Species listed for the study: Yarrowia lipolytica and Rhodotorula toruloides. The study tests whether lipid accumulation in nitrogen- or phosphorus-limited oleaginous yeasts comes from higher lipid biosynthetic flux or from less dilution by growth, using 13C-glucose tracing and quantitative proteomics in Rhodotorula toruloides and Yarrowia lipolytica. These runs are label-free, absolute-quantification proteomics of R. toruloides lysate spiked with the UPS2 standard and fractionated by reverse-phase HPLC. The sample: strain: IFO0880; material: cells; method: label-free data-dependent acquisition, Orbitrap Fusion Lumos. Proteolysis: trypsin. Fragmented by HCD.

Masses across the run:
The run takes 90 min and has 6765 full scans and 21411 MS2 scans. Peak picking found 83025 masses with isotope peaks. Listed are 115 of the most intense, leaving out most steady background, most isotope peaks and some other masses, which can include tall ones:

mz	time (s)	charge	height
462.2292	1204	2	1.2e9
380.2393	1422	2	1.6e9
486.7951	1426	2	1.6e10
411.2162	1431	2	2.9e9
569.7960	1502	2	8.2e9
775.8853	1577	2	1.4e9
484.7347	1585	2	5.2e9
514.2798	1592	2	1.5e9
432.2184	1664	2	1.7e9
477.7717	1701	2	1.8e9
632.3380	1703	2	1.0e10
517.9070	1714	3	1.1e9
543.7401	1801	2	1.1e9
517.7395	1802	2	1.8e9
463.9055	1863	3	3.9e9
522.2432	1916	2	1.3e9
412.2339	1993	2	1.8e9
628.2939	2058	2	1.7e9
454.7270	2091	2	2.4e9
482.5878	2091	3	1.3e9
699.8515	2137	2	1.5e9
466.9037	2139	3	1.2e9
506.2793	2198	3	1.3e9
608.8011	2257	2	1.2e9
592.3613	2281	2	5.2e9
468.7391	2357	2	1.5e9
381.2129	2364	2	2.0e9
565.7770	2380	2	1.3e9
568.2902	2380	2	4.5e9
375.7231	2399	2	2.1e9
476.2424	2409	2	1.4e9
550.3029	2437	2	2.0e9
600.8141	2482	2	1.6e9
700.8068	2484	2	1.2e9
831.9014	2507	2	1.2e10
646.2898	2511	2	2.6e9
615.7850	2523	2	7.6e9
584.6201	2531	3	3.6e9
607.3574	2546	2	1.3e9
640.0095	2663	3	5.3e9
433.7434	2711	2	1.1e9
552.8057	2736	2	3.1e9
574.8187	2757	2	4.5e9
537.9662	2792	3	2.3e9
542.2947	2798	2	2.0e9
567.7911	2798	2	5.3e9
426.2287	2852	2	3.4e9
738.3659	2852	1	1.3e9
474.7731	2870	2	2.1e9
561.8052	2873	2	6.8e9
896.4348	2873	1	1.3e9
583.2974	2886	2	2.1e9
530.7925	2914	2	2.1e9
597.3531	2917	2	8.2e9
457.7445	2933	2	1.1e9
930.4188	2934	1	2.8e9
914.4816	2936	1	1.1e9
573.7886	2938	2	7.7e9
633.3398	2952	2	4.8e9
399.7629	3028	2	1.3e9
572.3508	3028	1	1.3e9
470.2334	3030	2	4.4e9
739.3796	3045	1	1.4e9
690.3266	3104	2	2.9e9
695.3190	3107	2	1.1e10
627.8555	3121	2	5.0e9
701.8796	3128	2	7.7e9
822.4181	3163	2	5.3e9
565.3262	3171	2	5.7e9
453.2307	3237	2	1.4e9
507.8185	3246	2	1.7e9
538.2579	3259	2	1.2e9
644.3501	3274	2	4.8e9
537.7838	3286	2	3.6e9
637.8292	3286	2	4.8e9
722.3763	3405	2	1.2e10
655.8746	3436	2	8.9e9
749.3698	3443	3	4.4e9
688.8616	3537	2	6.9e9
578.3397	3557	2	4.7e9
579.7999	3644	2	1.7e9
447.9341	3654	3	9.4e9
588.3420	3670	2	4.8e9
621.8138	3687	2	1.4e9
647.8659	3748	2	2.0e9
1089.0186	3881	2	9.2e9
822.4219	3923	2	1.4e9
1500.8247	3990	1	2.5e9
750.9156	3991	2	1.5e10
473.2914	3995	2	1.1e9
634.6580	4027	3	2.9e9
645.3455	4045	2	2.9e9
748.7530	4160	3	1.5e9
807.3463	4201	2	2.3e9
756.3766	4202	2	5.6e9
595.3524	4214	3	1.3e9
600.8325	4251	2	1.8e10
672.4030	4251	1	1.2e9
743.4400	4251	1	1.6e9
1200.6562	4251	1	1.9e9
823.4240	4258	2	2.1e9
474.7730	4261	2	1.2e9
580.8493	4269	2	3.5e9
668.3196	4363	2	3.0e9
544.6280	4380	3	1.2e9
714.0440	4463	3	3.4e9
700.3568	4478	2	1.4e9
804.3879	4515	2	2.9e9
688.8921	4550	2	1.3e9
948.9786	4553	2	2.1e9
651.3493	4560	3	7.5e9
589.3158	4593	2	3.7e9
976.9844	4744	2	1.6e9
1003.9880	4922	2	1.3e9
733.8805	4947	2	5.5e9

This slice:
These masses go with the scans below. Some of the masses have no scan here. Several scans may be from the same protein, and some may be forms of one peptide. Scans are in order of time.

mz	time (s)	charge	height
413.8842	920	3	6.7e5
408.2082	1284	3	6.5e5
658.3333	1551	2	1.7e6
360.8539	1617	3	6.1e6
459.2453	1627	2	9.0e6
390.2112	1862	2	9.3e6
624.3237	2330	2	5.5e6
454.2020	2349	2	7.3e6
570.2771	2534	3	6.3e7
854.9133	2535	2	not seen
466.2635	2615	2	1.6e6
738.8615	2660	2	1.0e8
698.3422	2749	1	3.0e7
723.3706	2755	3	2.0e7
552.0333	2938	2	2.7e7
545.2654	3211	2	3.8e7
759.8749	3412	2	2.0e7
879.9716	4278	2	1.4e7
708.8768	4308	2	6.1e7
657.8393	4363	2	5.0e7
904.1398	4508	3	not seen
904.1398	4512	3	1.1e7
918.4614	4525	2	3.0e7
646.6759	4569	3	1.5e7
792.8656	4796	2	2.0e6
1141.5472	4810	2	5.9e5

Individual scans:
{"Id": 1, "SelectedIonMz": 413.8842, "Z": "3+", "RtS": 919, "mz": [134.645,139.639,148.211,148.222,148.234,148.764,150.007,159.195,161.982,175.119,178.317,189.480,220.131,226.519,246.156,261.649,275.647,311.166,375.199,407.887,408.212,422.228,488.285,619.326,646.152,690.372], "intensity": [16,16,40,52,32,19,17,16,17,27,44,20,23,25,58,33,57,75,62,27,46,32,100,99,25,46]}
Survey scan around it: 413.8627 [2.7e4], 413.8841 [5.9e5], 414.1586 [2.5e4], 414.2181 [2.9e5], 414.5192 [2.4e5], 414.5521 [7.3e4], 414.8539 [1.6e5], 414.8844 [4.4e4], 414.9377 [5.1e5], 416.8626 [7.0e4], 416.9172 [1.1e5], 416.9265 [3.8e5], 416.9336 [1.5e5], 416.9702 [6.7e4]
What each peak is: 175.119: y(1) +R; 246.156: y(2) +A; 375.199: y(3) +E; 488.285: y(4) +L; 619.326: y(5) +M; 422.228: b(3) +QRH; 275.647: b(4)^2 +Q; 311.166: b(5)^2 +A; 407.887: p-H2O^3; 408.212: p-NH3^3
Best hit: QRHQAMLEAR
Confidence in the match: 0.99
Protein: DNA repair protein RAD50 (AAT19DRAFT_10801, A0A2S9ZY21)

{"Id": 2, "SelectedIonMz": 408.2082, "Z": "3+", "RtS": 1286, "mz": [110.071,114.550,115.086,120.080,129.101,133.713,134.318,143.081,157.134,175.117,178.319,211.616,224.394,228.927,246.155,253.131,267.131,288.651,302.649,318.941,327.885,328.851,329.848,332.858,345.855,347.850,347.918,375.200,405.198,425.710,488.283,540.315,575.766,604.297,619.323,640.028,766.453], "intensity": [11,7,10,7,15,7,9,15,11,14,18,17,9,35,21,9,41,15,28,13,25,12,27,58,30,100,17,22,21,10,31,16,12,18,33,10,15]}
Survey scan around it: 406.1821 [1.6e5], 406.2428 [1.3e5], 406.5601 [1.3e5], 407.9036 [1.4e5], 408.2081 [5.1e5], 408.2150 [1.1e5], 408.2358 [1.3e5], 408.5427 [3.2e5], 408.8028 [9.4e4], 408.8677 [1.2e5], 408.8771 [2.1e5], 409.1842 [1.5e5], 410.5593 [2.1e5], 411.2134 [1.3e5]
Compared with scan 1, this peptide measures about 17.03 Da lighter. The peaks in common include that scan's y(1), y(2), y(3), y(4) and y(5). Shifted by that mass, divided by the ion's charge: that scan's b(3) to 405.198, b(4)^2 to 267.131, b(5)^2 to 302.649.
What each peak is: 175.117: y(1) +R; 246.155: y(2) +A; 375.200: y(3) +E; 488.283: y(4) +L; 619.323: y(5) +M; 405.198: b(3) +(-17.03)-QRH; 267.131: b(4)^2 +Q; 604.297: b(5) +A; 302.649: b(5)^2; 110.071: imm H
Best hit: (-17.03)-QRHQAMLEAR
Confidence in the match: 0.99
Protein: DNA repair protein RAD50 (AAT19DRAFT_10801, A0A2S9ZY21)

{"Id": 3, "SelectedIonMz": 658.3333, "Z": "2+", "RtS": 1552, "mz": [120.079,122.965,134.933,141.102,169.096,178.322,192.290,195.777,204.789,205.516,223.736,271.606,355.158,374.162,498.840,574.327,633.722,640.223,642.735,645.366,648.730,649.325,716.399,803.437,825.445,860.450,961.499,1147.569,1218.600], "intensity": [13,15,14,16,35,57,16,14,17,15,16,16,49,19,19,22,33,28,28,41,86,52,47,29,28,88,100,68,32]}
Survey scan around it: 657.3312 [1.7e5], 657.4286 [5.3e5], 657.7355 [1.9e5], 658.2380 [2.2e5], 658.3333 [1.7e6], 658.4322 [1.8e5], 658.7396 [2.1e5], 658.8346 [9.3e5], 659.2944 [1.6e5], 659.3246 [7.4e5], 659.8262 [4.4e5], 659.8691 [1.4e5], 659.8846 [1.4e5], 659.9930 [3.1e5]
What each peak is: 574.327: y(6); 645.366: y(7) +A; 716.399: y(8) +A; 803.437: y(9) +S; 860.450: y(10) +G; 961.499: y(11) +T; 1147.569: y(13) +GE; 1218.600: y(14) +A; 169.096: b(2) +PA; 355.158: b(4) +GE; 141.102: a(2); 649.325: p-H2O^2
Best hit: PAGETGSAAAAVASR
Confidence in the match: 0.99
Protein: Uncharacterized protein (AAT19DRAFT_9779, A0A2T0A0Y8)

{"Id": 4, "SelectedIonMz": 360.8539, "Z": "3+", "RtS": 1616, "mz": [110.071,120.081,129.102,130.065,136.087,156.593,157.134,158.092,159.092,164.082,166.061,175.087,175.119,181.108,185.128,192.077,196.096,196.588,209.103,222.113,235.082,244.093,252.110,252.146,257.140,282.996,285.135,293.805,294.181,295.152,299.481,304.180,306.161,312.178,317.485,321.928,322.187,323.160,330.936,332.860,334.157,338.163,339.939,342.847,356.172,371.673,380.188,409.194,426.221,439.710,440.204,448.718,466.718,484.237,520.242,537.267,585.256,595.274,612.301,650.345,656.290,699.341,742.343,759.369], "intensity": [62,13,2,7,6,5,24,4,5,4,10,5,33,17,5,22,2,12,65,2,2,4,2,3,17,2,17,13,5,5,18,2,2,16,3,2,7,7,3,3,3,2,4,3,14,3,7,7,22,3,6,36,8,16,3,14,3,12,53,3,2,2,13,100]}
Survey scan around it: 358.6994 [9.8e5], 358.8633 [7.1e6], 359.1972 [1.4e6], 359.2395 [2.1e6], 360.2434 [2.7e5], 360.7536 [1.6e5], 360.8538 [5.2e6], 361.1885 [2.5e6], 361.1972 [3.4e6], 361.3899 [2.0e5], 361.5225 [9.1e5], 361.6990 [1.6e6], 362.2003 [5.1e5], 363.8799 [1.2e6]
What each peak is: 175.119: y(1) +R; 312.178: y(2) +H; 156.593: y(2)^2; 426.221: y(3) +N; 612.301: y(4) +W; 759.369: y(5) +F; 380.188: y(5)^2; 448.718: y(6)^2 +H; 299.481: y(6)^3; 484.237: y(7)^2 +A; 323.160: y(7)^3; 185.128: b(2) +IA; 322.187: b(3) +H; 158.092: y(1)-NH3; 295.152: y(2)-NH3; 409.194: y(3)-NH3; 595.274: y(4)-NH3; 742.343: y(5)-NH3; 371.673: y(5)-NH3^2; 440.204: y(6)-NH3^2; 304.180: b(3)-H2O; 157.134: a(2); 181.108: int AH-CO; 209.103: int AH; 252.110: int NH; 257.140: int HF-CO; 285.135: int HF; 306.161: int FW-CO; 334.157: int FW; 356.172: int AHF; 585.256: int HFWN; 110.071: imm H; 120.081: imm F; 159.092: imm W
Best hit: IAHFWNHR
Confidence in the match: 0.99
Protein: Mitochondrial import inner membrane translocase subunit TIM54 (FGENESH: predicted gene_7.435, A0A0K3CEP4)

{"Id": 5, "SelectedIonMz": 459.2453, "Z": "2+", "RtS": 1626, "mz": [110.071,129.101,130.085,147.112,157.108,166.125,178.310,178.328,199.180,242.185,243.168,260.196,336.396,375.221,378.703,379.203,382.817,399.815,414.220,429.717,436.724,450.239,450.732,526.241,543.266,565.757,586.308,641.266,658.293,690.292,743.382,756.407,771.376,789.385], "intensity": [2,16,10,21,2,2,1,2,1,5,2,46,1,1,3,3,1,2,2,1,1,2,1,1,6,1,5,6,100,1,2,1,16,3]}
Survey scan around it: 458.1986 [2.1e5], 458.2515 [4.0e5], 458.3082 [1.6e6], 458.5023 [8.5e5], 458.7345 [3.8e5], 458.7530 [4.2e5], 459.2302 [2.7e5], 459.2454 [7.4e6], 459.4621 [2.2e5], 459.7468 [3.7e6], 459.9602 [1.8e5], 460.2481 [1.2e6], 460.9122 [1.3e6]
What each peak is: 147.112: y(1) +K; 260.196: y(2) +L; 375.221: y(3) +D; 414.220: b(3) +RWA; 543.266: b(4) +E; 658.293: b(5) +D; 771.376: b(6) +L; 129.101: y(1)-H2O; 130.085: y(1)-NH3; 242.185: y(2)-H2O; 243.168: y(2)-NH3; 526.241: b(4)-NH3; 641.266: b(5)-NH3; 743.382: a(6); 450.239: p-H2O^2; 450.732: p-NH3^2
Best hit: RWAEDLK
Confidence in the match: 0.95
Protein: Mitochondrial import inner membrane translocase subunit TIM54 (FGENESH: predicted gene_7.435, A0A0K3CEP4)

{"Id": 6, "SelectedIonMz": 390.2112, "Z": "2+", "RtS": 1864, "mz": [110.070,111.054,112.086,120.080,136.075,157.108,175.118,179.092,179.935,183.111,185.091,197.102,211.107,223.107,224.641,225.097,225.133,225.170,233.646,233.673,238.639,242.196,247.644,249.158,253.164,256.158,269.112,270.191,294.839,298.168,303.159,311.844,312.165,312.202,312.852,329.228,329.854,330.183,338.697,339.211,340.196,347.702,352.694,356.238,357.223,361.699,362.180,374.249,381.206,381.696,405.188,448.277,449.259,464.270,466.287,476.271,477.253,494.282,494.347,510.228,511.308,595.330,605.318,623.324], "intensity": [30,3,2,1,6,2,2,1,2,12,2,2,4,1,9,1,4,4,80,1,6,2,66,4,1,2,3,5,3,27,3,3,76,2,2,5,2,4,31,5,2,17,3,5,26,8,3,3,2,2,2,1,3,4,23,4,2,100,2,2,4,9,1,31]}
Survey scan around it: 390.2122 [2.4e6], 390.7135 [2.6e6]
What each peak is: -
Best hit: not identified

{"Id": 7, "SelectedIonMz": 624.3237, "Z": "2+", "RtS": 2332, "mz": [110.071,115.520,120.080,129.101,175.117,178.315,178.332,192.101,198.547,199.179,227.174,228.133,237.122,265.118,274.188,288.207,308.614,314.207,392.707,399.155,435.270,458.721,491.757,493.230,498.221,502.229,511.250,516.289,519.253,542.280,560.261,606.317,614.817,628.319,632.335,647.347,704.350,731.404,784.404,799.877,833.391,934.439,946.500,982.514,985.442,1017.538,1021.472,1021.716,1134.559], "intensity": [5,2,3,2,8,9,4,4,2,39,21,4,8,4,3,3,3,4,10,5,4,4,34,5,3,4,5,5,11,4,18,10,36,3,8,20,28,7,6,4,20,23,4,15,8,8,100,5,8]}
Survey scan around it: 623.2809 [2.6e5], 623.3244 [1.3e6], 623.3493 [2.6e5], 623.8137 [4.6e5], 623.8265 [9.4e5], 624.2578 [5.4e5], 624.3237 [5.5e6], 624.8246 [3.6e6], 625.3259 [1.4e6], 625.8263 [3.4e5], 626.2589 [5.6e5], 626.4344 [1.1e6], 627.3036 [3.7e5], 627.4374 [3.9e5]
What each peak is: 175.117: y(1) +R; 274.188: y(2) +V; 516.289: y(4) +NQ; 704.350: y(6) +GM; 833.391: y(7) +E; 934.439: y(8) +T; 1021.472: y(9) +S; 1134.559: y(10) +L; 227.174: b(2) +IL; 314.207: b(3) +S; 458.721: y(8)-H2O^2; 502.229: y(9)-H2O^2; 199.179: a(2); 228.133: int QV
Best hit: ILSTEGMNQVR
Confidence in the match: 0.99
Protein: FAD-binding PCMH-type domain-containing protein (AAT19DRAFT_16643, A0A2T0A3Y0)

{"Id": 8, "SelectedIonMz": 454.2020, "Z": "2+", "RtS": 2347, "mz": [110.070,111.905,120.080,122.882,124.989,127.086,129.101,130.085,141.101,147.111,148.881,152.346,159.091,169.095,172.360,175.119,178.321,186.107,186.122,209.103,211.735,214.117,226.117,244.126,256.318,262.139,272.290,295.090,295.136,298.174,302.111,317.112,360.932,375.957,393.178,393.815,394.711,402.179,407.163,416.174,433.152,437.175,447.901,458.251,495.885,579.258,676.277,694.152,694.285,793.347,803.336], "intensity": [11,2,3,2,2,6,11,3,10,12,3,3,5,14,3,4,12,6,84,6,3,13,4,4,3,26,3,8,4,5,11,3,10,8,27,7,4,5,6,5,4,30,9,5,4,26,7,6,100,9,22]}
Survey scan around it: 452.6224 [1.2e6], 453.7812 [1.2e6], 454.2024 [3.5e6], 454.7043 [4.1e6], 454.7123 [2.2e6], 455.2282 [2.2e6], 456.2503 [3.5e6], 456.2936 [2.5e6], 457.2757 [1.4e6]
What each peak is: 147.111: y(1) +K; 262.139: y(2) +D; 393.178: y(3) +M; 579.258: y(4) +W; 694.285: y(5) +D; 793.347: y(6) +V; 214.117: b(2) +NV; 129.101: y(1)-H2O; 130.085: y(1)-NH3; 244.126: y(2)-H2O; 676.277: y(5)-H2O; 186.122: a(2); 302.111: int DW; 433.152: int DWM; 159.091: imm W
Best hit: NVDWMDK
Confidence in the match: 0.99
Protein: FAD-binding PCMH-type domain-containing protein (AAT19DRAFT_16643, A0A2T0A3Y0)

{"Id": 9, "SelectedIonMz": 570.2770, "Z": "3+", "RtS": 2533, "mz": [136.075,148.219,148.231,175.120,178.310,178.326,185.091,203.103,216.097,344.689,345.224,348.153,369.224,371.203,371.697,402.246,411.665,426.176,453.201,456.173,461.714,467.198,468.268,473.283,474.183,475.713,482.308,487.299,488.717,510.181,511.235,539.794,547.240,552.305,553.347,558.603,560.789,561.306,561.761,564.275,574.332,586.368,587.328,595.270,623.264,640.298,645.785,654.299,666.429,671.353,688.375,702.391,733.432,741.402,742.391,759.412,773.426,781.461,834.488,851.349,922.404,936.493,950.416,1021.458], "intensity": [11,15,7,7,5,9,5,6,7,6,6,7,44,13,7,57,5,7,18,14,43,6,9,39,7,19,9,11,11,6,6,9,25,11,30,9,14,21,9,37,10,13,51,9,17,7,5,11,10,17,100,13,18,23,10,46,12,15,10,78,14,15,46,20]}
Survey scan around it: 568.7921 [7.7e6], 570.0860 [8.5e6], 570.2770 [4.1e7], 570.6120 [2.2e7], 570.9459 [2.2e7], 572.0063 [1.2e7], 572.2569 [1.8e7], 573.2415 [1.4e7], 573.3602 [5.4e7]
What each peak is: 175.120: y(1) +R; 345.224: y(3) +GL; 402.246: y(4) +G; 473.283: y(5) +A; 587.328: y(6) +N; 688.375: y(7) +T; 344.689: y(7)^2; 759.412: y(8) +A; 510.181: b(4); 623.264: b(5) +I; 851.349: b(8) +GGN; 426.176: b(8)^2; 950.416: b(9) +V; 475.713: b(9)^2; 1021.458: b(10) +A; 511.235: b(10)^2; 561.761: b(11)^2 +T; 654.299: b(13)^2 +NA; 671.353: y(7)-NH3; 741.402: y(8)-H2O; 742.391: y(8)-NH3; 371.203: y(8)-H2O^2; 371.697: y(8)-NH3^2; 467.198: b(9)-NH3^2; 645.785: b(13)-NH3^2; 595.270: a(5); 564.275: p-H2O^3; 216.097: int TN
Best hit: GSC(+125.05)HIGGNVATNAGGLR
Confidence in the match: 0.99
Protein: FAD-binding PCMH-type domain-containing protein (AAT19DRAFT_16643, A0A2T0A3Y0)
Looks chimeric with: ETQDIALPPR (2+, m/z 570.31): 369.224: y(3); 474.183: b(4); 482.308: y(4); 553.347: y(5); 666.429: y(6); 781.461: y(7)

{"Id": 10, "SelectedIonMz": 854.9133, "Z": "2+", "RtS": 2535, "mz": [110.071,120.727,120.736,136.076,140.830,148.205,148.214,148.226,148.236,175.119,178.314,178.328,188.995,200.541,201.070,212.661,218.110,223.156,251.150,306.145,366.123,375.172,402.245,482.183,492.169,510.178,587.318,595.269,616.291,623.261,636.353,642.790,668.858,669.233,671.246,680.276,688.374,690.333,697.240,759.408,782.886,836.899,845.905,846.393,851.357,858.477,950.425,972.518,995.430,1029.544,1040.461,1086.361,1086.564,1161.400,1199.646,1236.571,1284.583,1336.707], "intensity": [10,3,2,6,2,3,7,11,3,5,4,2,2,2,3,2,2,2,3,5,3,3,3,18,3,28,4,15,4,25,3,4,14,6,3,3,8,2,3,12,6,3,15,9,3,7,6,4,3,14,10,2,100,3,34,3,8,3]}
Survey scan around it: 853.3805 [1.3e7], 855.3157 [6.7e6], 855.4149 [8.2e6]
The same neutral mass as scan 9, at another charge and at about the same time. The peaks in common include that scan's b(5), b(8), b(9), y(1), y(4), y(6), y(7) and y(8).
What each peak is: 175.119: y(1) +R; 402.245: y(4) +GGL; 587.318: y(6) +NA; 688.374: y(7) +T; 759.408: y(8) +A; 858.477: y(9) +V; 972.518: y(10) +N; 1029.544: y(11) +G; 1086.564: y(12) +G; 1199.646: y(13) +I; 1336.707: y(14) +H; 668.858: y(14)^2; 782.886: y(15)^2 +C(+125.05); 510.178: b(4); 623.261: b(5) +I; 680.276: b(6) +G; 851.357: b(8) +GN; 950.425: b(9) +V; 492.169: b(4)-H2O; 482.183: a(4); 595.269: a(5); 845.905: p-H2O^2; 846.393: p-NH3^2; 223.156: int HI-CO; 251.150: int HI; 366.123: int C(+125.05)H; 110.071: imm H
Best hit: GSC(+125.05)HIGGNVATNAGGLR
Confidence in the match: 0.99
Protein: FAD-binding PCMH-type domain-containing protein (AAT19DRAFT_16643, A0A2T0A3Y0)

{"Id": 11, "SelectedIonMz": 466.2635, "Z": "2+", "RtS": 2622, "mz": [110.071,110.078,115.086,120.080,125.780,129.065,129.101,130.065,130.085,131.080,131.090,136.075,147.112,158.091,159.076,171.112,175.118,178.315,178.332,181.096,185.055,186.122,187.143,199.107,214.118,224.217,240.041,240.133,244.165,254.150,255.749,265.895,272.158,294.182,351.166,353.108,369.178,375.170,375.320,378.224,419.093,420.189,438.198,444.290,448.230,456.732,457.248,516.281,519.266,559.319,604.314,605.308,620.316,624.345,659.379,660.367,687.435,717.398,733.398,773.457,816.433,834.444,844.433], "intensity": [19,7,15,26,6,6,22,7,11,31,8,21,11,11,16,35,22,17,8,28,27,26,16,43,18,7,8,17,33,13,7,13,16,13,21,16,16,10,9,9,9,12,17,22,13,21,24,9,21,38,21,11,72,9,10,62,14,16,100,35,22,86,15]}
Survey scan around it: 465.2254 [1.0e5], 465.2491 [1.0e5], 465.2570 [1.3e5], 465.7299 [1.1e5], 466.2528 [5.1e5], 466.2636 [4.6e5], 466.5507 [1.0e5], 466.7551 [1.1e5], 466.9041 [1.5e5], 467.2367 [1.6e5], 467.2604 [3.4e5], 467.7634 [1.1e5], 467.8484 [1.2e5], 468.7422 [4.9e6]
What each peak is: 175.118: y(1) +R; 444.290: y(4) +VVA; 559.319: y(5) +D; 660.367: y(6) +T; 773.457: y(7) +L; 159.076: b(2) +SA; 272.158: b(3) +L; 158.091: y(1)-NH3; 378.224: y(7)-H2O^2; 254.150: b(3)-H2O; 131.080: a(2); 244.165: a(3)
Best hit: SALTDVVAR
Confidence in the match: 0.98
Protein: BY PROTMAP: gi|472586916|gb|EMS24415.1| large subunit ribosomal protein L31e [Rhodosporidium toruloides NP11] gi|647394905|emb|CDR36140.1| RHTO0S01e15148g1_1 [Rhodosporidium toruloides] (FGENESH: predicted gene_1.698, A0A0K3C8A6)
Looks chimeric with: PTLTASWR (2+, m/z 466.25): 199.107: b(2); 448.230: y(3); 519.266: y(4); 620.316: y(5); 733.398: y(6); 834.444: y(7)

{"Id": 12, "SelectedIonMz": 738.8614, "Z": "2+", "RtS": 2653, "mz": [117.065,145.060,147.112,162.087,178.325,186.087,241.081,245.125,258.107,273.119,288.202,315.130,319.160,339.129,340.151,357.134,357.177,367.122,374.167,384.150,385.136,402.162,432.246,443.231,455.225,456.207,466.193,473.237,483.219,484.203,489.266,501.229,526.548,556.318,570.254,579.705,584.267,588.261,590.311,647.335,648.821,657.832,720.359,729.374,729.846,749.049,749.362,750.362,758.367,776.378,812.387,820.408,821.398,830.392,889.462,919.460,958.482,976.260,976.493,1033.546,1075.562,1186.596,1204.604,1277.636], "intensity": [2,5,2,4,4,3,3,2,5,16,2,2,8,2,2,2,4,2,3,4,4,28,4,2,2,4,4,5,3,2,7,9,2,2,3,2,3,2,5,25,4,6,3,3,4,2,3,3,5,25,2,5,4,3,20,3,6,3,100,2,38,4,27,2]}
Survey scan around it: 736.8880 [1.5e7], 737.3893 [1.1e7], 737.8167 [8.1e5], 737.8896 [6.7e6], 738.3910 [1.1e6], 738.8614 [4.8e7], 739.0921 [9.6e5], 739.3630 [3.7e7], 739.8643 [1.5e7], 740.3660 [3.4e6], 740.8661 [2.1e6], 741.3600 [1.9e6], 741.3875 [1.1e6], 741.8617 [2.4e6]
What each peak is: 147.112: y(1) +K; 319.160: y(3) +GD; 432.246: y(4) +L; 489.266: y(5) +G; 590.311: y(6) +T; 647.335: y(7) +G; 776.378: y(8) +E; 889.462: y(9) +L; 976.493: y(10) +S; 1075.562: y(11) +V; 1204.604: y(12) +E; 145.060: b(2) +SG; 273.119: b(3) +Q; 402.162: b(4) +E; 501.229: b(5) +V; 588.261: b(6) +S; 830.392: b(8) +LE; 758.367: y(8)-H2O; 958.482: y(10)-H2O; 1186.596: y(12)-H2O; 657.832: y(13)-H2O^2; 384.150: b(4)-H2O; 385.136: b(4)-NH3; 483.219: b(5)-H2O; 484.203: b(5)-NH3; 570.254: b(6)-H2O; 117.065: a(2); 245.125: a(3); 374.167: a(4); 473.237: a(5); 186.087: int GQ; 258.107: int QE; 315.130: int GQE; 357.177: int QEV
Best hit: SGQEVSLEGTGLGDK
Confidence in the match: 0.99
Protein: BY PROTMAP: gi|342318991|gb|EGU10943.1| Splicing factor u2af-associated protein 2 [Rhodotorula glutinis ATCC 204091] (FGENESH: predicted gene_14.164, A0A0K3CP36)

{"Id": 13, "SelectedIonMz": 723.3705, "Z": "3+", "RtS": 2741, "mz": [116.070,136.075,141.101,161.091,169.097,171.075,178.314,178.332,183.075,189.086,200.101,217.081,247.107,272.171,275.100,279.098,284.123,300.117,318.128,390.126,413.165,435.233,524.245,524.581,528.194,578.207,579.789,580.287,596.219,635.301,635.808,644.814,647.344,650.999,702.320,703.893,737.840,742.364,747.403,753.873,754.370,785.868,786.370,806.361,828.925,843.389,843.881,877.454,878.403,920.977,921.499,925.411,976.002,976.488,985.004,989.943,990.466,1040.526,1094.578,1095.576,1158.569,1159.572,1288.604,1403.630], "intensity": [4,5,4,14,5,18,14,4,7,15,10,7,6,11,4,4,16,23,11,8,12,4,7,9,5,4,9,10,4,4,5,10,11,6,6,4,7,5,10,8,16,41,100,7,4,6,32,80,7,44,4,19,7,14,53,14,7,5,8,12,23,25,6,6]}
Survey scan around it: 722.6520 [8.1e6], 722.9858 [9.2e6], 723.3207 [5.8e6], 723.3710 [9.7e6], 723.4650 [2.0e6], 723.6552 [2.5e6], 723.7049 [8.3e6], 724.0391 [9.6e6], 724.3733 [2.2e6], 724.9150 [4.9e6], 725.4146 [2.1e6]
What each peak is: 647.344: y(12)^2; 703.893: y(13)^2 +L; 747.403: y(14)^2 +S; 828.925: y(15)^2 +Y; 877.454: y(16)^2 +P; 920.977: y(17)^2 +S; 985.004: y(18)^2 +Q; 200.101: b(2) +AQ; 976.002: y(18)-H2O^2; 976.488: y(18)-NH3^2; 1040.526: y(19)-NH3^2; 183.075: b(2)-NH3; 136.075: imm Y
Best hit: AQQSPYSLGQGPPPGRFPQR
Confidence in the match: 0.90
Protein: BY PROTMAP: gi|472585335|gb|EMS22889.1| CCR4-NOT transcription complex subunit 2 [Rhodosporidium toruloides NP11] gi|647399555|emb|CDR44413.1| RHTO0S09e03906g1_1 [Rhodosporidium toruloides] (FGENESH: predicted gene_11.184, A0A0K3CM99)
Looks chimeric with: TSEYDPADEPALASM(+15.99)HYPR (3+, m/z 722.65): 189.086: b(2); 272.171: y(2); 318.128: b(3); 435.233: y(3); 596.219: b(5); 806.361: y(6); 1158.569: y(10)

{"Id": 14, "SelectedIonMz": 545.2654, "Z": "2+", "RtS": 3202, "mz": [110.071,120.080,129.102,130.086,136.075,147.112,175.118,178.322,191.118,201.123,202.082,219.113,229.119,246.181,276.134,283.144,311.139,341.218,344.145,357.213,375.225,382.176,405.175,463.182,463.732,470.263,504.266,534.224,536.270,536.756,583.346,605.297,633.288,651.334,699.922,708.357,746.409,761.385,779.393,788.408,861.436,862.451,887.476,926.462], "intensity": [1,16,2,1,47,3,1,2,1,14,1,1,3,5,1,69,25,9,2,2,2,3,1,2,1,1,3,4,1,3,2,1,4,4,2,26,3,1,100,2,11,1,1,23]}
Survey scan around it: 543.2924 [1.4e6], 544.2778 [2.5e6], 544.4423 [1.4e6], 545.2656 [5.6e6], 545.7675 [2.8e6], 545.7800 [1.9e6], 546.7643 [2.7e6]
What each peak is: 147.112: y(1) +K; 246.181: y(2) +V; 375.225: y(3) +E; 504.266: y(4) +E; 651.334: y(5) +F; 708.357: y(6) +G; 779.393: y(7) +A; 926.462: y(8) +F; 463.732: y(8)^2; 311.139: b(2) +YF; 382.176: b(3) +A; 129.102: y(1)-H2O; 130.086: y(1)-NH3; 357.213: y(3)-H2O; 761.385: y(7)-H2O; 283.144: a(2); 536.756: p-NH3^2; 191.118: int FA-CO; 219.113: int FA; 276.134: int FAG; 405.175: int AGFE; 463.182: int GFEE; 120.080: imm F; 136.075: imm Y
Best hit: YFAGFEEVK
Confidence in the match: 0.99
Protein: tRNA (guanine(10)-N(2))-methyltransferase (AAT19DRAFT_13997, A0A2T0AAF0)
Looks chimeric with: DIDYLEPPK (2+, m/z 545.28): 229.119: b(2); 341.218: y(3); 344.145: b(3); 470.263: y(4); 583.346: y(5); 746.409: y(6); 861.436: y(7)

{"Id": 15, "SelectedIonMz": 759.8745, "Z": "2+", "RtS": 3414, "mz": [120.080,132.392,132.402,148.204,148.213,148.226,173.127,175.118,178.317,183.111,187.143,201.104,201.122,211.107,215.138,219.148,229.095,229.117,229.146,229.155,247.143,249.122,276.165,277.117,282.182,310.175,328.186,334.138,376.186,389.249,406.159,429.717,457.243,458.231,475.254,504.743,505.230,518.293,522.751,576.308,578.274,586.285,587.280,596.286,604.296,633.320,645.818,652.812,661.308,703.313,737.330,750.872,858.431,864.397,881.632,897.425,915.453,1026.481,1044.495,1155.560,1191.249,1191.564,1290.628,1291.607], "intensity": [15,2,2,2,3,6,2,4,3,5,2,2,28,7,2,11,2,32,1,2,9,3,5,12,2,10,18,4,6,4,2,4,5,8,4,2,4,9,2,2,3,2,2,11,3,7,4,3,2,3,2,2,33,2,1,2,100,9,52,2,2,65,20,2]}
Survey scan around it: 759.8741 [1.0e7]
What each peak is: 175.118: y(1) +R; 276.165: y(2) +T; 389.249: y(3) +L; 518.293: y(4) +E; 633.320: y(5) +D; 858.431: y(7) +PQ; 429.717: y(7)^2; 915.453: y(8) +G; 458.231: y(8)^2; 1044.495: y(9) +E; 522.751: y(9)^2; 1191.564: y(10) +F; 596.286: y(10)^2; 1290.628: y(11) +V; 645.818: y(11)^2; 229.117: b(2) +EV; 328.186: b(3) +V; 475.254: b(4) +F; 604.296: b(5) +E; 1026.481: y(9)-H2O; 587.280: y(10)-H2O^2; 211.107: b(2)-H2O; 310.175: b(3)-H2O; 457.243: b(4)-H2O; 586.285: b(5)-H2O; 201.122: a(2); 750.872: p-H2O^2; 187.143: int LT-CO; 215.138: int LT; 219.148: int VF-CO; 247.143: int VF; 249.122: int FE-CO; 277.117: int FE; 334.138: int FEG; 376.186: int VFE; 120.080: imm F
Best hit: EVVFEGPQDELTR
Confidence in the match: 0.99
Protein: [acyl-carrier-protein] S-malonyltransferase (RHTO0S_04e02806g, A0A061ANS6)

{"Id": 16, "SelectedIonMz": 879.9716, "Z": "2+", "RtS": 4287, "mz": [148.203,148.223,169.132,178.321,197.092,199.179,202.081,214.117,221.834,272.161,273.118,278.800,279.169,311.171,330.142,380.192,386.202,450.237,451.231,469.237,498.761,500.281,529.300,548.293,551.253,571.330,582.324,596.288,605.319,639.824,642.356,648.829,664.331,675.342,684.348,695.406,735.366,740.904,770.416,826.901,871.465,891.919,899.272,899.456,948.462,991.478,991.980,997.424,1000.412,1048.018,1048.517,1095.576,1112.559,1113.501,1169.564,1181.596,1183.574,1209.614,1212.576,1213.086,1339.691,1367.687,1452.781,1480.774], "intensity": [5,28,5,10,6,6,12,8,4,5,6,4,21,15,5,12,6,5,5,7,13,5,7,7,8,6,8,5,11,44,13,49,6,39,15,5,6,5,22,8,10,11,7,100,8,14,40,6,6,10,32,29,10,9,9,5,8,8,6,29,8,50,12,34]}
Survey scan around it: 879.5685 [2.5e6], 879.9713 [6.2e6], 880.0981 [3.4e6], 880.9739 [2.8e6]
What each peak is: 279.169: y(2) +LF; 500.281: b(4); 642.356: b(6) +AA; 770.416: b(7) +Q; 899.456: b(8) +E; 450.237: b(8)^2; 498.761: b(9)^2 +P; 1095.576: b(10) +V; 548.293: b(10)^2; 1209.614: b(11) +N; 605.319: b(11)^2; 648.829: b(12)^2 +S; 1367.687: b(13) +A; 684.348: b(13)^2; 1480.774: b(14) +I; 639.824: b(12)-H2O^2; 675.342: b(13)-H2O^2; 1339.691: a(13); 1452.781: a(14); 871.465: p-NH3^2; 202.081: int NS; 214.117: int VN; 272.161: int SAI; 273.118: int NSA; 311.171: int PVN; 386.202: int NSAI; 469.237: int PVNSA; 582.324: int PVNSAI
Best hit: RITEAAQEPVNSAILF
Confidence in the match: 0.99
Protein: Mitochondrial import inner membrane translocase subunit TIM54 (FGENESH: predicted gene_7.435, A0A0K3CEP4)

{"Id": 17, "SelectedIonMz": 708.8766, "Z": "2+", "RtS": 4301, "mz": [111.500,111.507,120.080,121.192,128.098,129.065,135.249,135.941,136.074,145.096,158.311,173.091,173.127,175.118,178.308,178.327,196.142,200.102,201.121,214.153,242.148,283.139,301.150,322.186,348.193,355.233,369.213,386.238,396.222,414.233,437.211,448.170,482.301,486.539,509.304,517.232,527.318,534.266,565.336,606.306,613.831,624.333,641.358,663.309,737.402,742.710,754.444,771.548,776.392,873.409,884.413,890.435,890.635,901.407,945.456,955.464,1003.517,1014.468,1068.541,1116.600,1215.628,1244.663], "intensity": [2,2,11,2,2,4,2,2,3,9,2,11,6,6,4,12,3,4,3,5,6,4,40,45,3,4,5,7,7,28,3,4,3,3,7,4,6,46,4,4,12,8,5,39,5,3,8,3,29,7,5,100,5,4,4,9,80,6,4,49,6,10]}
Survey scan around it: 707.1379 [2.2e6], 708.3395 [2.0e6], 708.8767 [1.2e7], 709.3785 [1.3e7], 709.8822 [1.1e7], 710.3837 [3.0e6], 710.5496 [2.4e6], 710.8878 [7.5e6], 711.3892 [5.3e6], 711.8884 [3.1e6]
What each peak is: 175.118: y(1) +R; 322.186: y(2) +F; 437.211: y(3) +D; 534.266: y(4) +P; 663.309: y(5) +E; 776.392: y(6) +I; 890.435: y(7) +N; 1003.517: y(8) +L; 1116.600: y(9) +L; 1244.663: y(10) +Q; 173.091: b(2) +TA; 301.150: b(3) +Q; 414.233: b(4) +L; 527.318: b(5) +L; 641.358: b(6) +N; 754.444: b(7) +I; 873.409: y(7)-NH3; 613.831: y(10)-H2O^2; 283.139: b(3)-H2O; 396.222: b(4)-H2O; 509.304: b(5)-H2O; 624.333: b(6)-NH3; 145.096: a(2); 386.238: a(4); 200.102: int AQ; 214.153: int QL-CO; 242.148: int QL; 355.233: int QLL; 120.080: imm F
Best hit: TAQLLNIEPDFR
Confidence in the match: 0.99
Protein: BY PROTMAP: gi|472585335|gb|EMS22889.1| CCR4-NOT transcription complex subunit 2 [Rhodosporidium toruloides NP11] gi|647399555|emb|CDR44413.1| RHTO0S09e03906g1_1 [Rhodosporidium toruloides] (FGENESH: predicted gene_11.184, A0A0K3CM99)

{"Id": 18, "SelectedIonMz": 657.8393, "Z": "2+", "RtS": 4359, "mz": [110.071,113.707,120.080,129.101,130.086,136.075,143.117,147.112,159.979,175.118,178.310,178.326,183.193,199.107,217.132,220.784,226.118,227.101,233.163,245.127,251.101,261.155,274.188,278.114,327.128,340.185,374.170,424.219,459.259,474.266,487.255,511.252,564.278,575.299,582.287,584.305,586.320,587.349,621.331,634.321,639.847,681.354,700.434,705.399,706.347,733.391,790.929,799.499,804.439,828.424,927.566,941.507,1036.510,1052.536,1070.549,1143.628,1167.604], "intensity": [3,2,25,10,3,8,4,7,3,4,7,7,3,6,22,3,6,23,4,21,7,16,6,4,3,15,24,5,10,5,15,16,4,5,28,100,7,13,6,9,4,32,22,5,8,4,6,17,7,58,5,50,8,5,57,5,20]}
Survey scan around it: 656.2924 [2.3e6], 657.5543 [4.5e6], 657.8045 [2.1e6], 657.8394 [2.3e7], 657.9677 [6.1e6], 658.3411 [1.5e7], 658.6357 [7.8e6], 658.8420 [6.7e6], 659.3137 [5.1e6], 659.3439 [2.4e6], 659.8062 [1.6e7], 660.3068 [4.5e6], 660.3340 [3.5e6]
What each peak is: 147.112: y(1) +K; 261.155: y(2) +N; 424.219: y(3) +Y; 511.252: y(4) +S; 582.287: y(5) +A; 681.354: y(6) +V; 828.424: y(7) +F; 941.507: y(8) +L; 1070.549: y(9) +E; 1167.604: y(10) +P; 584.305: y(10)^2; 245.127: b(2) +FP; 374.170: b(3) +E; 487.255: b(4) +L; 634.321: b(5) +F; 733.391: b(6) +V; 129.101: y(1)-H2O; 130.086: y(1)-NH3; 564.278: y(5)-H2O; 1052.536: y(9)-H2O; 575.299: y(10)-H2O^2; 1036.510: b(9)-H2O; 217.132: a(2); 459.259: a(4); 705.399: a(6); 199.107: int PE-CO; 227.101: int PE; 251.101: int SY; 278.114: int YN; 340.185: int PEL; 586.320: int PELFV; 120.080: imm F; 136.075: imm Y
Best hit: FPELFVASYNK
Confidence in the match: 0.99
Protein: BY PROTMAP: gi|342319386|gb|EGU11335.1| Cytoplasmic dynein intermediate chain [Rhodotorula glutinis ATCC 204091] (FGENESH: predicted gene_1.337, A0A0K3CBG0)
Looks chimeric with: GLDTQVLLAEVR (2+, m/z 657.37): 175.118: y(1); 274.188: y(2); 474.266: y(4); 587.349: y(5); 700.434: y(6); 799.499: y(7); 927.566: y(8); 1143.628: y(10)

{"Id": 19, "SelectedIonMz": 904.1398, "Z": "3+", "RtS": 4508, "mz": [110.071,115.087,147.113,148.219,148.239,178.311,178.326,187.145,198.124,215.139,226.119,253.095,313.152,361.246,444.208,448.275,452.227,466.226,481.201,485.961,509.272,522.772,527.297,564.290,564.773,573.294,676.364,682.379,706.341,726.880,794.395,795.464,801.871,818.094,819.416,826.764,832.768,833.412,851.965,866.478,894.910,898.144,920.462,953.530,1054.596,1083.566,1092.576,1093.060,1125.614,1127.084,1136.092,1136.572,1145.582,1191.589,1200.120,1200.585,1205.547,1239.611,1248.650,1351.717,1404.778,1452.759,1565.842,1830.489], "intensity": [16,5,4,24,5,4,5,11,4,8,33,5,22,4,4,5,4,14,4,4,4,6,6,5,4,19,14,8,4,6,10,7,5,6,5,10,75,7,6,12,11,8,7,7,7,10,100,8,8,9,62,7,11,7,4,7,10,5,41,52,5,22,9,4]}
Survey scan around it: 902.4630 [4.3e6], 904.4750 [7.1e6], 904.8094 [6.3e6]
What each peak is: 147.113: y(1) +K; 361.246: y(3) +TL; 448.275: y(4) +S; 682.379: y(6) +YA; 795.464: y(7) +L; 953.530: y(9) +SA; 1054.596: y(10) +T; 1125.614: y(11) +A; 1351.717: y(13) +PE; 676.364: y(13)^2; 1452.759: y(14) +T; 726.880: y(14)^2; 1565.842: y(15) +L; 851.965: y(16)^2 +H; 1092.576: y(20)^2; 1136.092: y(21)^2 +S; 1200.120: y(22)^2 +Q; 1248.650: y(23)^2 +P; 832.768: y(23)^3; 215.139: b(2) +LT; 1145.582: b(10); 573.294: b(10)^2; 1083.566: y(20)-H2O^2; 1127.084: y(21)-H2O^2; 1191.589: y(22)-NH3^2; 509.272: b(5)-H2O; 564.290: b(10)-H2O^2; 564.773: b(10)-NH3^2; 187.145: a(2); 898.144: p-H2O^3; 198.124: int PQ-CO; 226.119: int PQ; 313.152: int PQS; 110.071: imm H
Best hit: LTPQSPPTWHLTPEATSALYASTLK
Confidence in the match: 0.99
Protein: BY PROTMAP: gi|342318991|gb|EGU10943.1| Splicing factor u2af-associated protein 2 [Rhodotorula glutinis ATCC 204091] (FGENESH: predicted gene_14.164, A0A0K3CP36)

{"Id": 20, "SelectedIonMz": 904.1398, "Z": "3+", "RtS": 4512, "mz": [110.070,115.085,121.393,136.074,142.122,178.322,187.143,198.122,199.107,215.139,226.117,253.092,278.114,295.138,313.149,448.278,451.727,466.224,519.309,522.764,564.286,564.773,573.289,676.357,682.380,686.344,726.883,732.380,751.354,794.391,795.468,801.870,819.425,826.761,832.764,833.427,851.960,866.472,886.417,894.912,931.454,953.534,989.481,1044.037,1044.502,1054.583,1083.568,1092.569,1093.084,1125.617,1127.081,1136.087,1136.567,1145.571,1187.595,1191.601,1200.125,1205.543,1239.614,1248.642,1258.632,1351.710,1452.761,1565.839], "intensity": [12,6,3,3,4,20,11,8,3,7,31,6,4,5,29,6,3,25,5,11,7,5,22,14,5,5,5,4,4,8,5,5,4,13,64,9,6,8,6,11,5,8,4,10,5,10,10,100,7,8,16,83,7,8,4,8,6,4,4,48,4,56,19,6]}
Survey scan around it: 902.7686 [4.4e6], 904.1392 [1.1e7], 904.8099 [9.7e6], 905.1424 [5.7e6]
Same precursor as scan 19 and at about the same time. Shared peaks include scan 19's y(14)^2, y(15), y(16)^2, y(20)^2, y(21)^2, y(22)^2, y(23)^2 and y(23)^3.
What each peak is: 448.278: y(4); 519.309: y(5) +A; 682.380: y(6) +Y; 795.468: y(7) +L; 953.534: y(9) +SA; 1054.583: y(10) +T; 1125.617: y(11) +A; 1351.710: y(13) +PE; 676.357: y(13)^2; 1452.761: y(14) +T; 726.883: y(14)^2; 1565.839: y(15) +L; 851.960: y(16)^2 +H; 1044.037: y(19)^2 +PTW; 1092.569: y(20)^2 +P; 1136.087: y(21)^2 +S; 1200.125: y(22)^2 +Q; 1248.642: y(23)^2 +P; 832.764: y(23)^3; 215.139: b(2) +LT; 1145.571: b(10); 573.289: b(10)^2; 1083.568: y(20)-H2O^2; 1127.081: y(21)-H2O^2; 1191.601: y(22)-NH3^2; 564.286: b(10)-H2O^2; 564.773: b(10)-NH3^2; 187.143: a(2); 198.122: int PQ-CO; 199.107: int TP; 226.117: int PQ; 295.138: int PQS-H2O; 313.149: int PQS; 732.380: int PPTWHL; 110.070: imm H; 136.074: imm Y
Best hit: LTPQSPPTWHLTPEATSALYASTLK
Confidence in the match: 0.99
Protein: BY PROTMAP: gi|342318991|gb|EGU10943.1| Splicing factor u2af-associated protein 2 [Rhodotorula glutinis ATCC 204091] (FGENESH: predicted gene_14.164, A0A0K3CP36)

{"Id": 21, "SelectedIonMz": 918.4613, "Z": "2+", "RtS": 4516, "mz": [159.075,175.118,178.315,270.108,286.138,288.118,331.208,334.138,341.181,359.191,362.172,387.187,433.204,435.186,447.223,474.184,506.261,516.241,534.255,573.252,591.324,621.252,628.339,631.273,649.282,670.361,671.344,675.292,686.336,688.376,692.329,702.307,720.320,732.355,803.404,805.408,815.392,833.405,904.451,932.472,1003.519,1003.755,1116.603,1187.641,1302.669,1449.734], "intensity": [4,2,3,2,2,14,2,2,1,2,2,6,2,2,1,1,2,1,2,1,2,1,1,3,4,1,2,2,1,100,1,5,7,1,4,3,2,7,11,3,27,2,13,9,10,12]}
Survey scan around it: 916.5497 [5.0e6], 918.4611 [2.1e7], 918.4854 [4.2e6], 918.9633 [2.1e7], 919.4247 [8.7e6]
What each peak is: 175.118: y(1) +R; 331.208: y(3) +GV; 591.324: y(5) +PY; 688.376: y(6) +P; 803.404: y(7) +D; 904.451: y(8) +T; 1003.519: y(9) +V; 1116.603: y(10) +I; 1187.641: y(11) +A; 1302.669: y(12) +D; 1449.734: y(13) +F; 159.075: b(2) +TG; 288.118: b(3) +E; 387.187: b(4) +V; 534.255: b(5) +F; 649.282: b(6) +D; 720.320: b(7) +A; 833.405: b(8) +I; 932.472: b(9) +V; 671.344: y(6)-NH3; 270.108: b(3)-H2O; 516.241: b(5)-H2O; 631.273: b(6)-H2O; 702.307: b(7)-H2O; 815.392: b(8)-H2O; 359.191: a(4); 506.261: a(5); 692.329: a(7); 805.408: a(8); 286.138: int GEV; 334.138: int FDA; 362.172: int VFD; 433.204: int GEVF; 447.223: int FDAI
Best hit: TGEVFDAIVTDPPYGVR
Confidence in the match: 0.99
Protein: tRNA (guanine(10)-N(2))-methyltransferase (AAT19DRAFT_13997, A0A2T0AAF0)

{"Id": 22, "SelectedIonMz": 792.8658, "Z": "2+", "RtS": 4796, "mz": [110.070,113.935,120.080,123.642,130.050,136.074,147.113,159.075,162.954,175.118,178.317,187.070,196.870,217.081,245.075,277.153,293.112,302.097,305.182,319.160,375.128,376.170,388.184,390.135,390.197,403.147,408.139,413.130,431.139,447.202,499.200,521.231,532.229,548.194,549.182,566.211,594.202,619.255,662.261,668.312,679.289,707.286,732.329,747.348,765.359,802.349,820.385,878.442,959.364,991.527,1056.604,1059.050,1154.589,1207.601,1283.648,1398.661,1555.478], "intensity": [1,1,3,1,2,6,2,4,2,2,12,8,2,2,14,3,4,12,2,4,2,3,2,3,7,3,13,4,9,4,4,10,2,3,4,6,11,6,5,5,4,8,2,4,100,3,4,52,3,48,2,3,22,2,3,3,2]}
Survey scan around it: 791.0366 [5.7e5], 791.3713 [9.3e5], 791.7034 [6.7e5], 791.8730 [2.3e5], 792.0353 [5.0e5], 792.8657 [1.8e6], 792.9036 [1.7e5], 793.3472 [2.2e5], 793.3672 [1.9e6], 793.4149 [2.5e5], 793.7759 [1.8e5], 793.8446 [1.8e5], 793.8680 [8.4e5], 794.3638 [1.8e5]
What each peak is: 147.113: y(1) +K; 319.160: y(3) +GD; 390.197: y(4) +A; 521.231: y(5) +M; 668.312: y(6) +F; 765.359: y(7) +P; 878.442: y(8) +I; 991.527: y(9) +I; 1154.589: y(10) +Y; 1398.661: y(12) +DE; 187.070: b(2) +GE; 302.097: b(3) +D; 431.139: b(4) +E; 594.202: b(5) +Y; 707.286: b(6) +I; 747.348: y(7)-H2O; 413.130: b(4)-H2O; 159.075: a(2); 403.147: a(4); 566.211: a(5); 679.289: a(6); 217.081: int ED-CO; 245.075: int ED; 277.153: int YI; 293.112: int EY; 376.170: int PFM; 408.139: int DEY; 447.202: int PFMA; 619.255: int PFMAGD; 120.080: imm F; 136.074: imm Y
Best hit: GEDEYIIPFMAGDK
Confidence in the match: 0.99
Protein: BY PROTMAP: gi|472587012|gb|EMS24511.1| dihydroorotase [Rhodosporidium toruloides NP11] gi|647394803|emb|CDR36037.1| RHTO0S01e12794g1_1 [Rhodosporidium toruloides] (FGENESH: predicted gene_2.338, A0A0K3C8W9)

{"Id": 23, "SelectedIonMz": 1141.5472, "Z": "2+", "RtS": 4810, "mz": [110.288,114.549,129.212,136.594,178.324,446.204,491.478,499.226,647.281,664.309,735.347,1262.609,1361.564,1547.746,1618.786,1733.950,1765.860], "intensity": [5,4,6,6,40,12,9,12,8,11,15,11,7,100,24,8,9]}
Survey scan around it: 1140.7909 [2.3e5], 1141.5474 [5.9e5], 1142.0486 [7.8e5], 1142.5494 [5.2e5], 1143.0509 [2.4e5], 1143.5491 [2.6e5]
What each peak is: 1262.609: y(12); 1547.746: y(15) +PTS; 1618.786: y(16) +A; 1765.860: y(17) +F; 446.204: b(4); 664.309: b(6) +AF; 735.347: b(7) +A; 499.226: b(5)-H2O; 647.281: b(6)-NH3
Best hit: NPFSAFAPTSDSNVQSAAAMLR
Confidence in the match: 0.60
Protein: Uncharacterized protein (AAT19DRAFT_9546, A0A2T0A2G8), if the peptide is right

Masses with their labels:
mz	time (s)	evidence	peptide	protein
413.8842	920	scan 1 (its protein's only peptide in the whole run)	QRHQAMLEAR	DNA repair protein RAD50 (A0A2S9ZY21) (rests on one peptide)
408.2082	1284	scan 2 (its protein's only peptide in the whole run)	(-17.03)-QRHQAMLEAR	DNA repair protein RAD50 (A0A2S9ZY21) (rests on one peptide)
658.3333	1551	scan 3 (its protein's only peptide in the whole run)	PAGETGSAAAAVASR	Uncharacterized protein (A0A2T0A0Y8) (rests on one peptide)
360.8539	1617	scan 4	IAHFWNHR	Mitochondrial import inner membrane translocase subunit TIM54 (A0A0K3CEP4)
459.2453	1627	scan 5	RWAEDLK	Mitochondrial import inner membrane translocase subunit TIM54 (A0A0K3CEP4)
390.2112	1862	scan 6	not assigned	-
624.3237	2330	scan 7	ILSTEGMNQVR	FAD-binding PCMH-type domain-containing protein (A0A2T0A3Y0)
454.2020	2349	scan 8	NVDWMDK	FAD-binding PCMH-type domain-containing protein (A0A2T0A3Y0)
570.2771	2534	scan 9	GSC(+125.05)HIGGNVATNAGGLR	FAD-binding PCMH-type domain-containing protein (A0A2T0A3Y0)
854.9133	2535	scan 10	GSC(+125.05)HIGGNVATNAGGLR	FAD-binding PCMH-type domain-containing protein (A0A2T0A3Y0)
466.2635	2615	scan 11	SALTDVVAR	BY PROTMAP: gi|472586916|gb|EMS24415.1| large subunit ribosomal protein L31e [Rhodosporidium toruloides NP11] gi|647394905|emb|CDR36140.1| RHTO0S01e15148g1_1 [Rhodosporidium toruloides] (A0A0K3C8A6)
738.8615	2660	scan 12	SGQEVSLEGTGLGDK	BY PROTMAP: gi|342318991|gb|EGU10943.1| Splicing factor u2af-associated protein 2 [Rhodotorula glutinis ATCC 204091] (A0A0K3CP36)
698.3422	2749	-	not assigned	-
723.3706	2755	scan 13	AQQSPYSLGQGPPPGRFPQR	BY PROTMAP: gi|472585335|gb|EMS22889.1| CCR4-NOT transcription complex subunit 2 [Rhodosporidium toruloides NP11] gi|647399555|emb|CDR44413.1| RHTO0S09e03906g1_1 [Rhodosporidium toruloides] (A0A0K3CM99)
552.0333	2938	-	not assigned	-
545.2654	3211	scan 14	YFAGFEEVK	tRNA (guanine(10)-N(2))-methyltransferase (A0A2T0AAF0)
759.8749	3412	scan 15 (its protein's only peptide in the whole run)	EVVFEGPQDELTR	[acyl-carrier-protein] S-malonyltransferase (A0A061ANS6) (rests on one peptide)
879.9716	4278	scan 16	RITEAAQEPVNSAILF	Mitochondrial import inner membrane translocase subunit TIM54 (A0A0K3CEP4)
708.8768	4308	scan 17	TAQLLNIEPDFR	BY PROTMAP: gi|472585335|gb|EMS22889.1| CCR4-NOT transcription complex subunit 2 [Rhodosporidium toruloides NP11] gi|647399555|emb|CDR44413.1| RHTO0S09e03906g1_1 [Rhodosporidium toruloides] (A0A0K3CM99)
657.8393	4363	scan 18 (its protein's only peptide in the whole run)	FPELFVASYNK	BY PROTMAP: gi|342319386|gb|EGU11335.1| Cytoplasmic dynein intermediate chain [Rhodotorula glutinis ATCC 204091] (A0A0K3CBG0) (rests on one peptide)
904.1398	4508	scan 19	LTPQSPPTWHLTPEATSALYASTLK	BY PROTMAP: gi|342318991|gb|EGU10943.1| Splicing factor u2af-associated protein 2 [Rhodotorula glutinis ATCC 204091] (A0A0K3CP36)
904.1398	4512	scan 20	LTPQSPPTWHLTPEATSALYASTLK	BY PROTMAP: gi|342318991|gb|EGU10943.1| Splicing factor u2af-associated protein 2 [Rhodotorula glutinis ATCC 204091] (A0A0K3CP36)
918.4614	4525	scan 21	TGEVFDAIVTDPPYGVR	tRNA (guanine(10)-N(2))-methyltransferase (A0A2T0AAF0)
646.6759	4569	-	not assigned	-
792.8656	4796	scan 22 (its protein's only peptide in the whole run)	GEDEYIIPFMAGDK	BY PROTMAP: gi|472587012|gb|EMS24511.1| dihydroorotase [Rhodosporidium toruloides NP11] gi|647394803|emb|CDR36037.1| RHTO0S01e12794g1_1 [Rhodosporidium toruloides] (A0A0K3C8W9) (rests on one peptide)
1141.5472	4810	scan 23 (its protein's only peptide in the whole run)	NPFSAFAPTSDSNVQSAAAMLR (uncertain)	Uncharacterized protein (A0A2T0A2G8), if the peptide is right (rests on one peptide)

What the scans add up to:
- Scans 4, 5 and 16: 3 peptides of Mitochondrial import inner membrane translocase subunit TIM54 (FGENESH: predicted gene_7.435, A0A0K3CEP4). These scans cover residues 166-181, 367-374 and 583-589 of its 596 residues.
- Scans 7, 8, 9 and 10: 3 peptides of FAD-binding PCMH-type domain-containing protein (AAT19DRAFT_16643, A0A2T0A3Y0). These scans cover residues 119-125, 177-187 and 226-242 of its 588 residues.
- Scans 12, 19 and 20: 2 peptides of BY PROTMAP: gi|342318991|gb|EGU10943.1| Splicing factor u2af-associated protein 2 [Rhodotorula glutinis ATCC 204091] (FGENESH: predicted gene_14.164, A0A0K3CP36). These scans cover residues 373-387 and 802-826 of its 1453 residues.
- Scans 13 and 17: 2 peptides of BY PROTMAP: gi|472585335|gb|EMS22889.1| CCR4-NOT transcription complex subunit 2 [Rhodosporidium toruloides NP11] gi|647399555|emb|CDR44413.1| RHTO0S09e03906g1_1 [Rhodosporidium toruloides] (FGENESH: predicted gene_11.184, A0A0K3CM99). These scans cover residues 4-23 and 398-409 of its 515 residues.
- Scans 14 and 21: 2 peptides of tRNA (guanine(10)-N(2))-methyltransferase (AAT19DRAFT_13997, A0A2T0AAF0). These scans cover residues 325-341 and 506-514 of its 534 residues.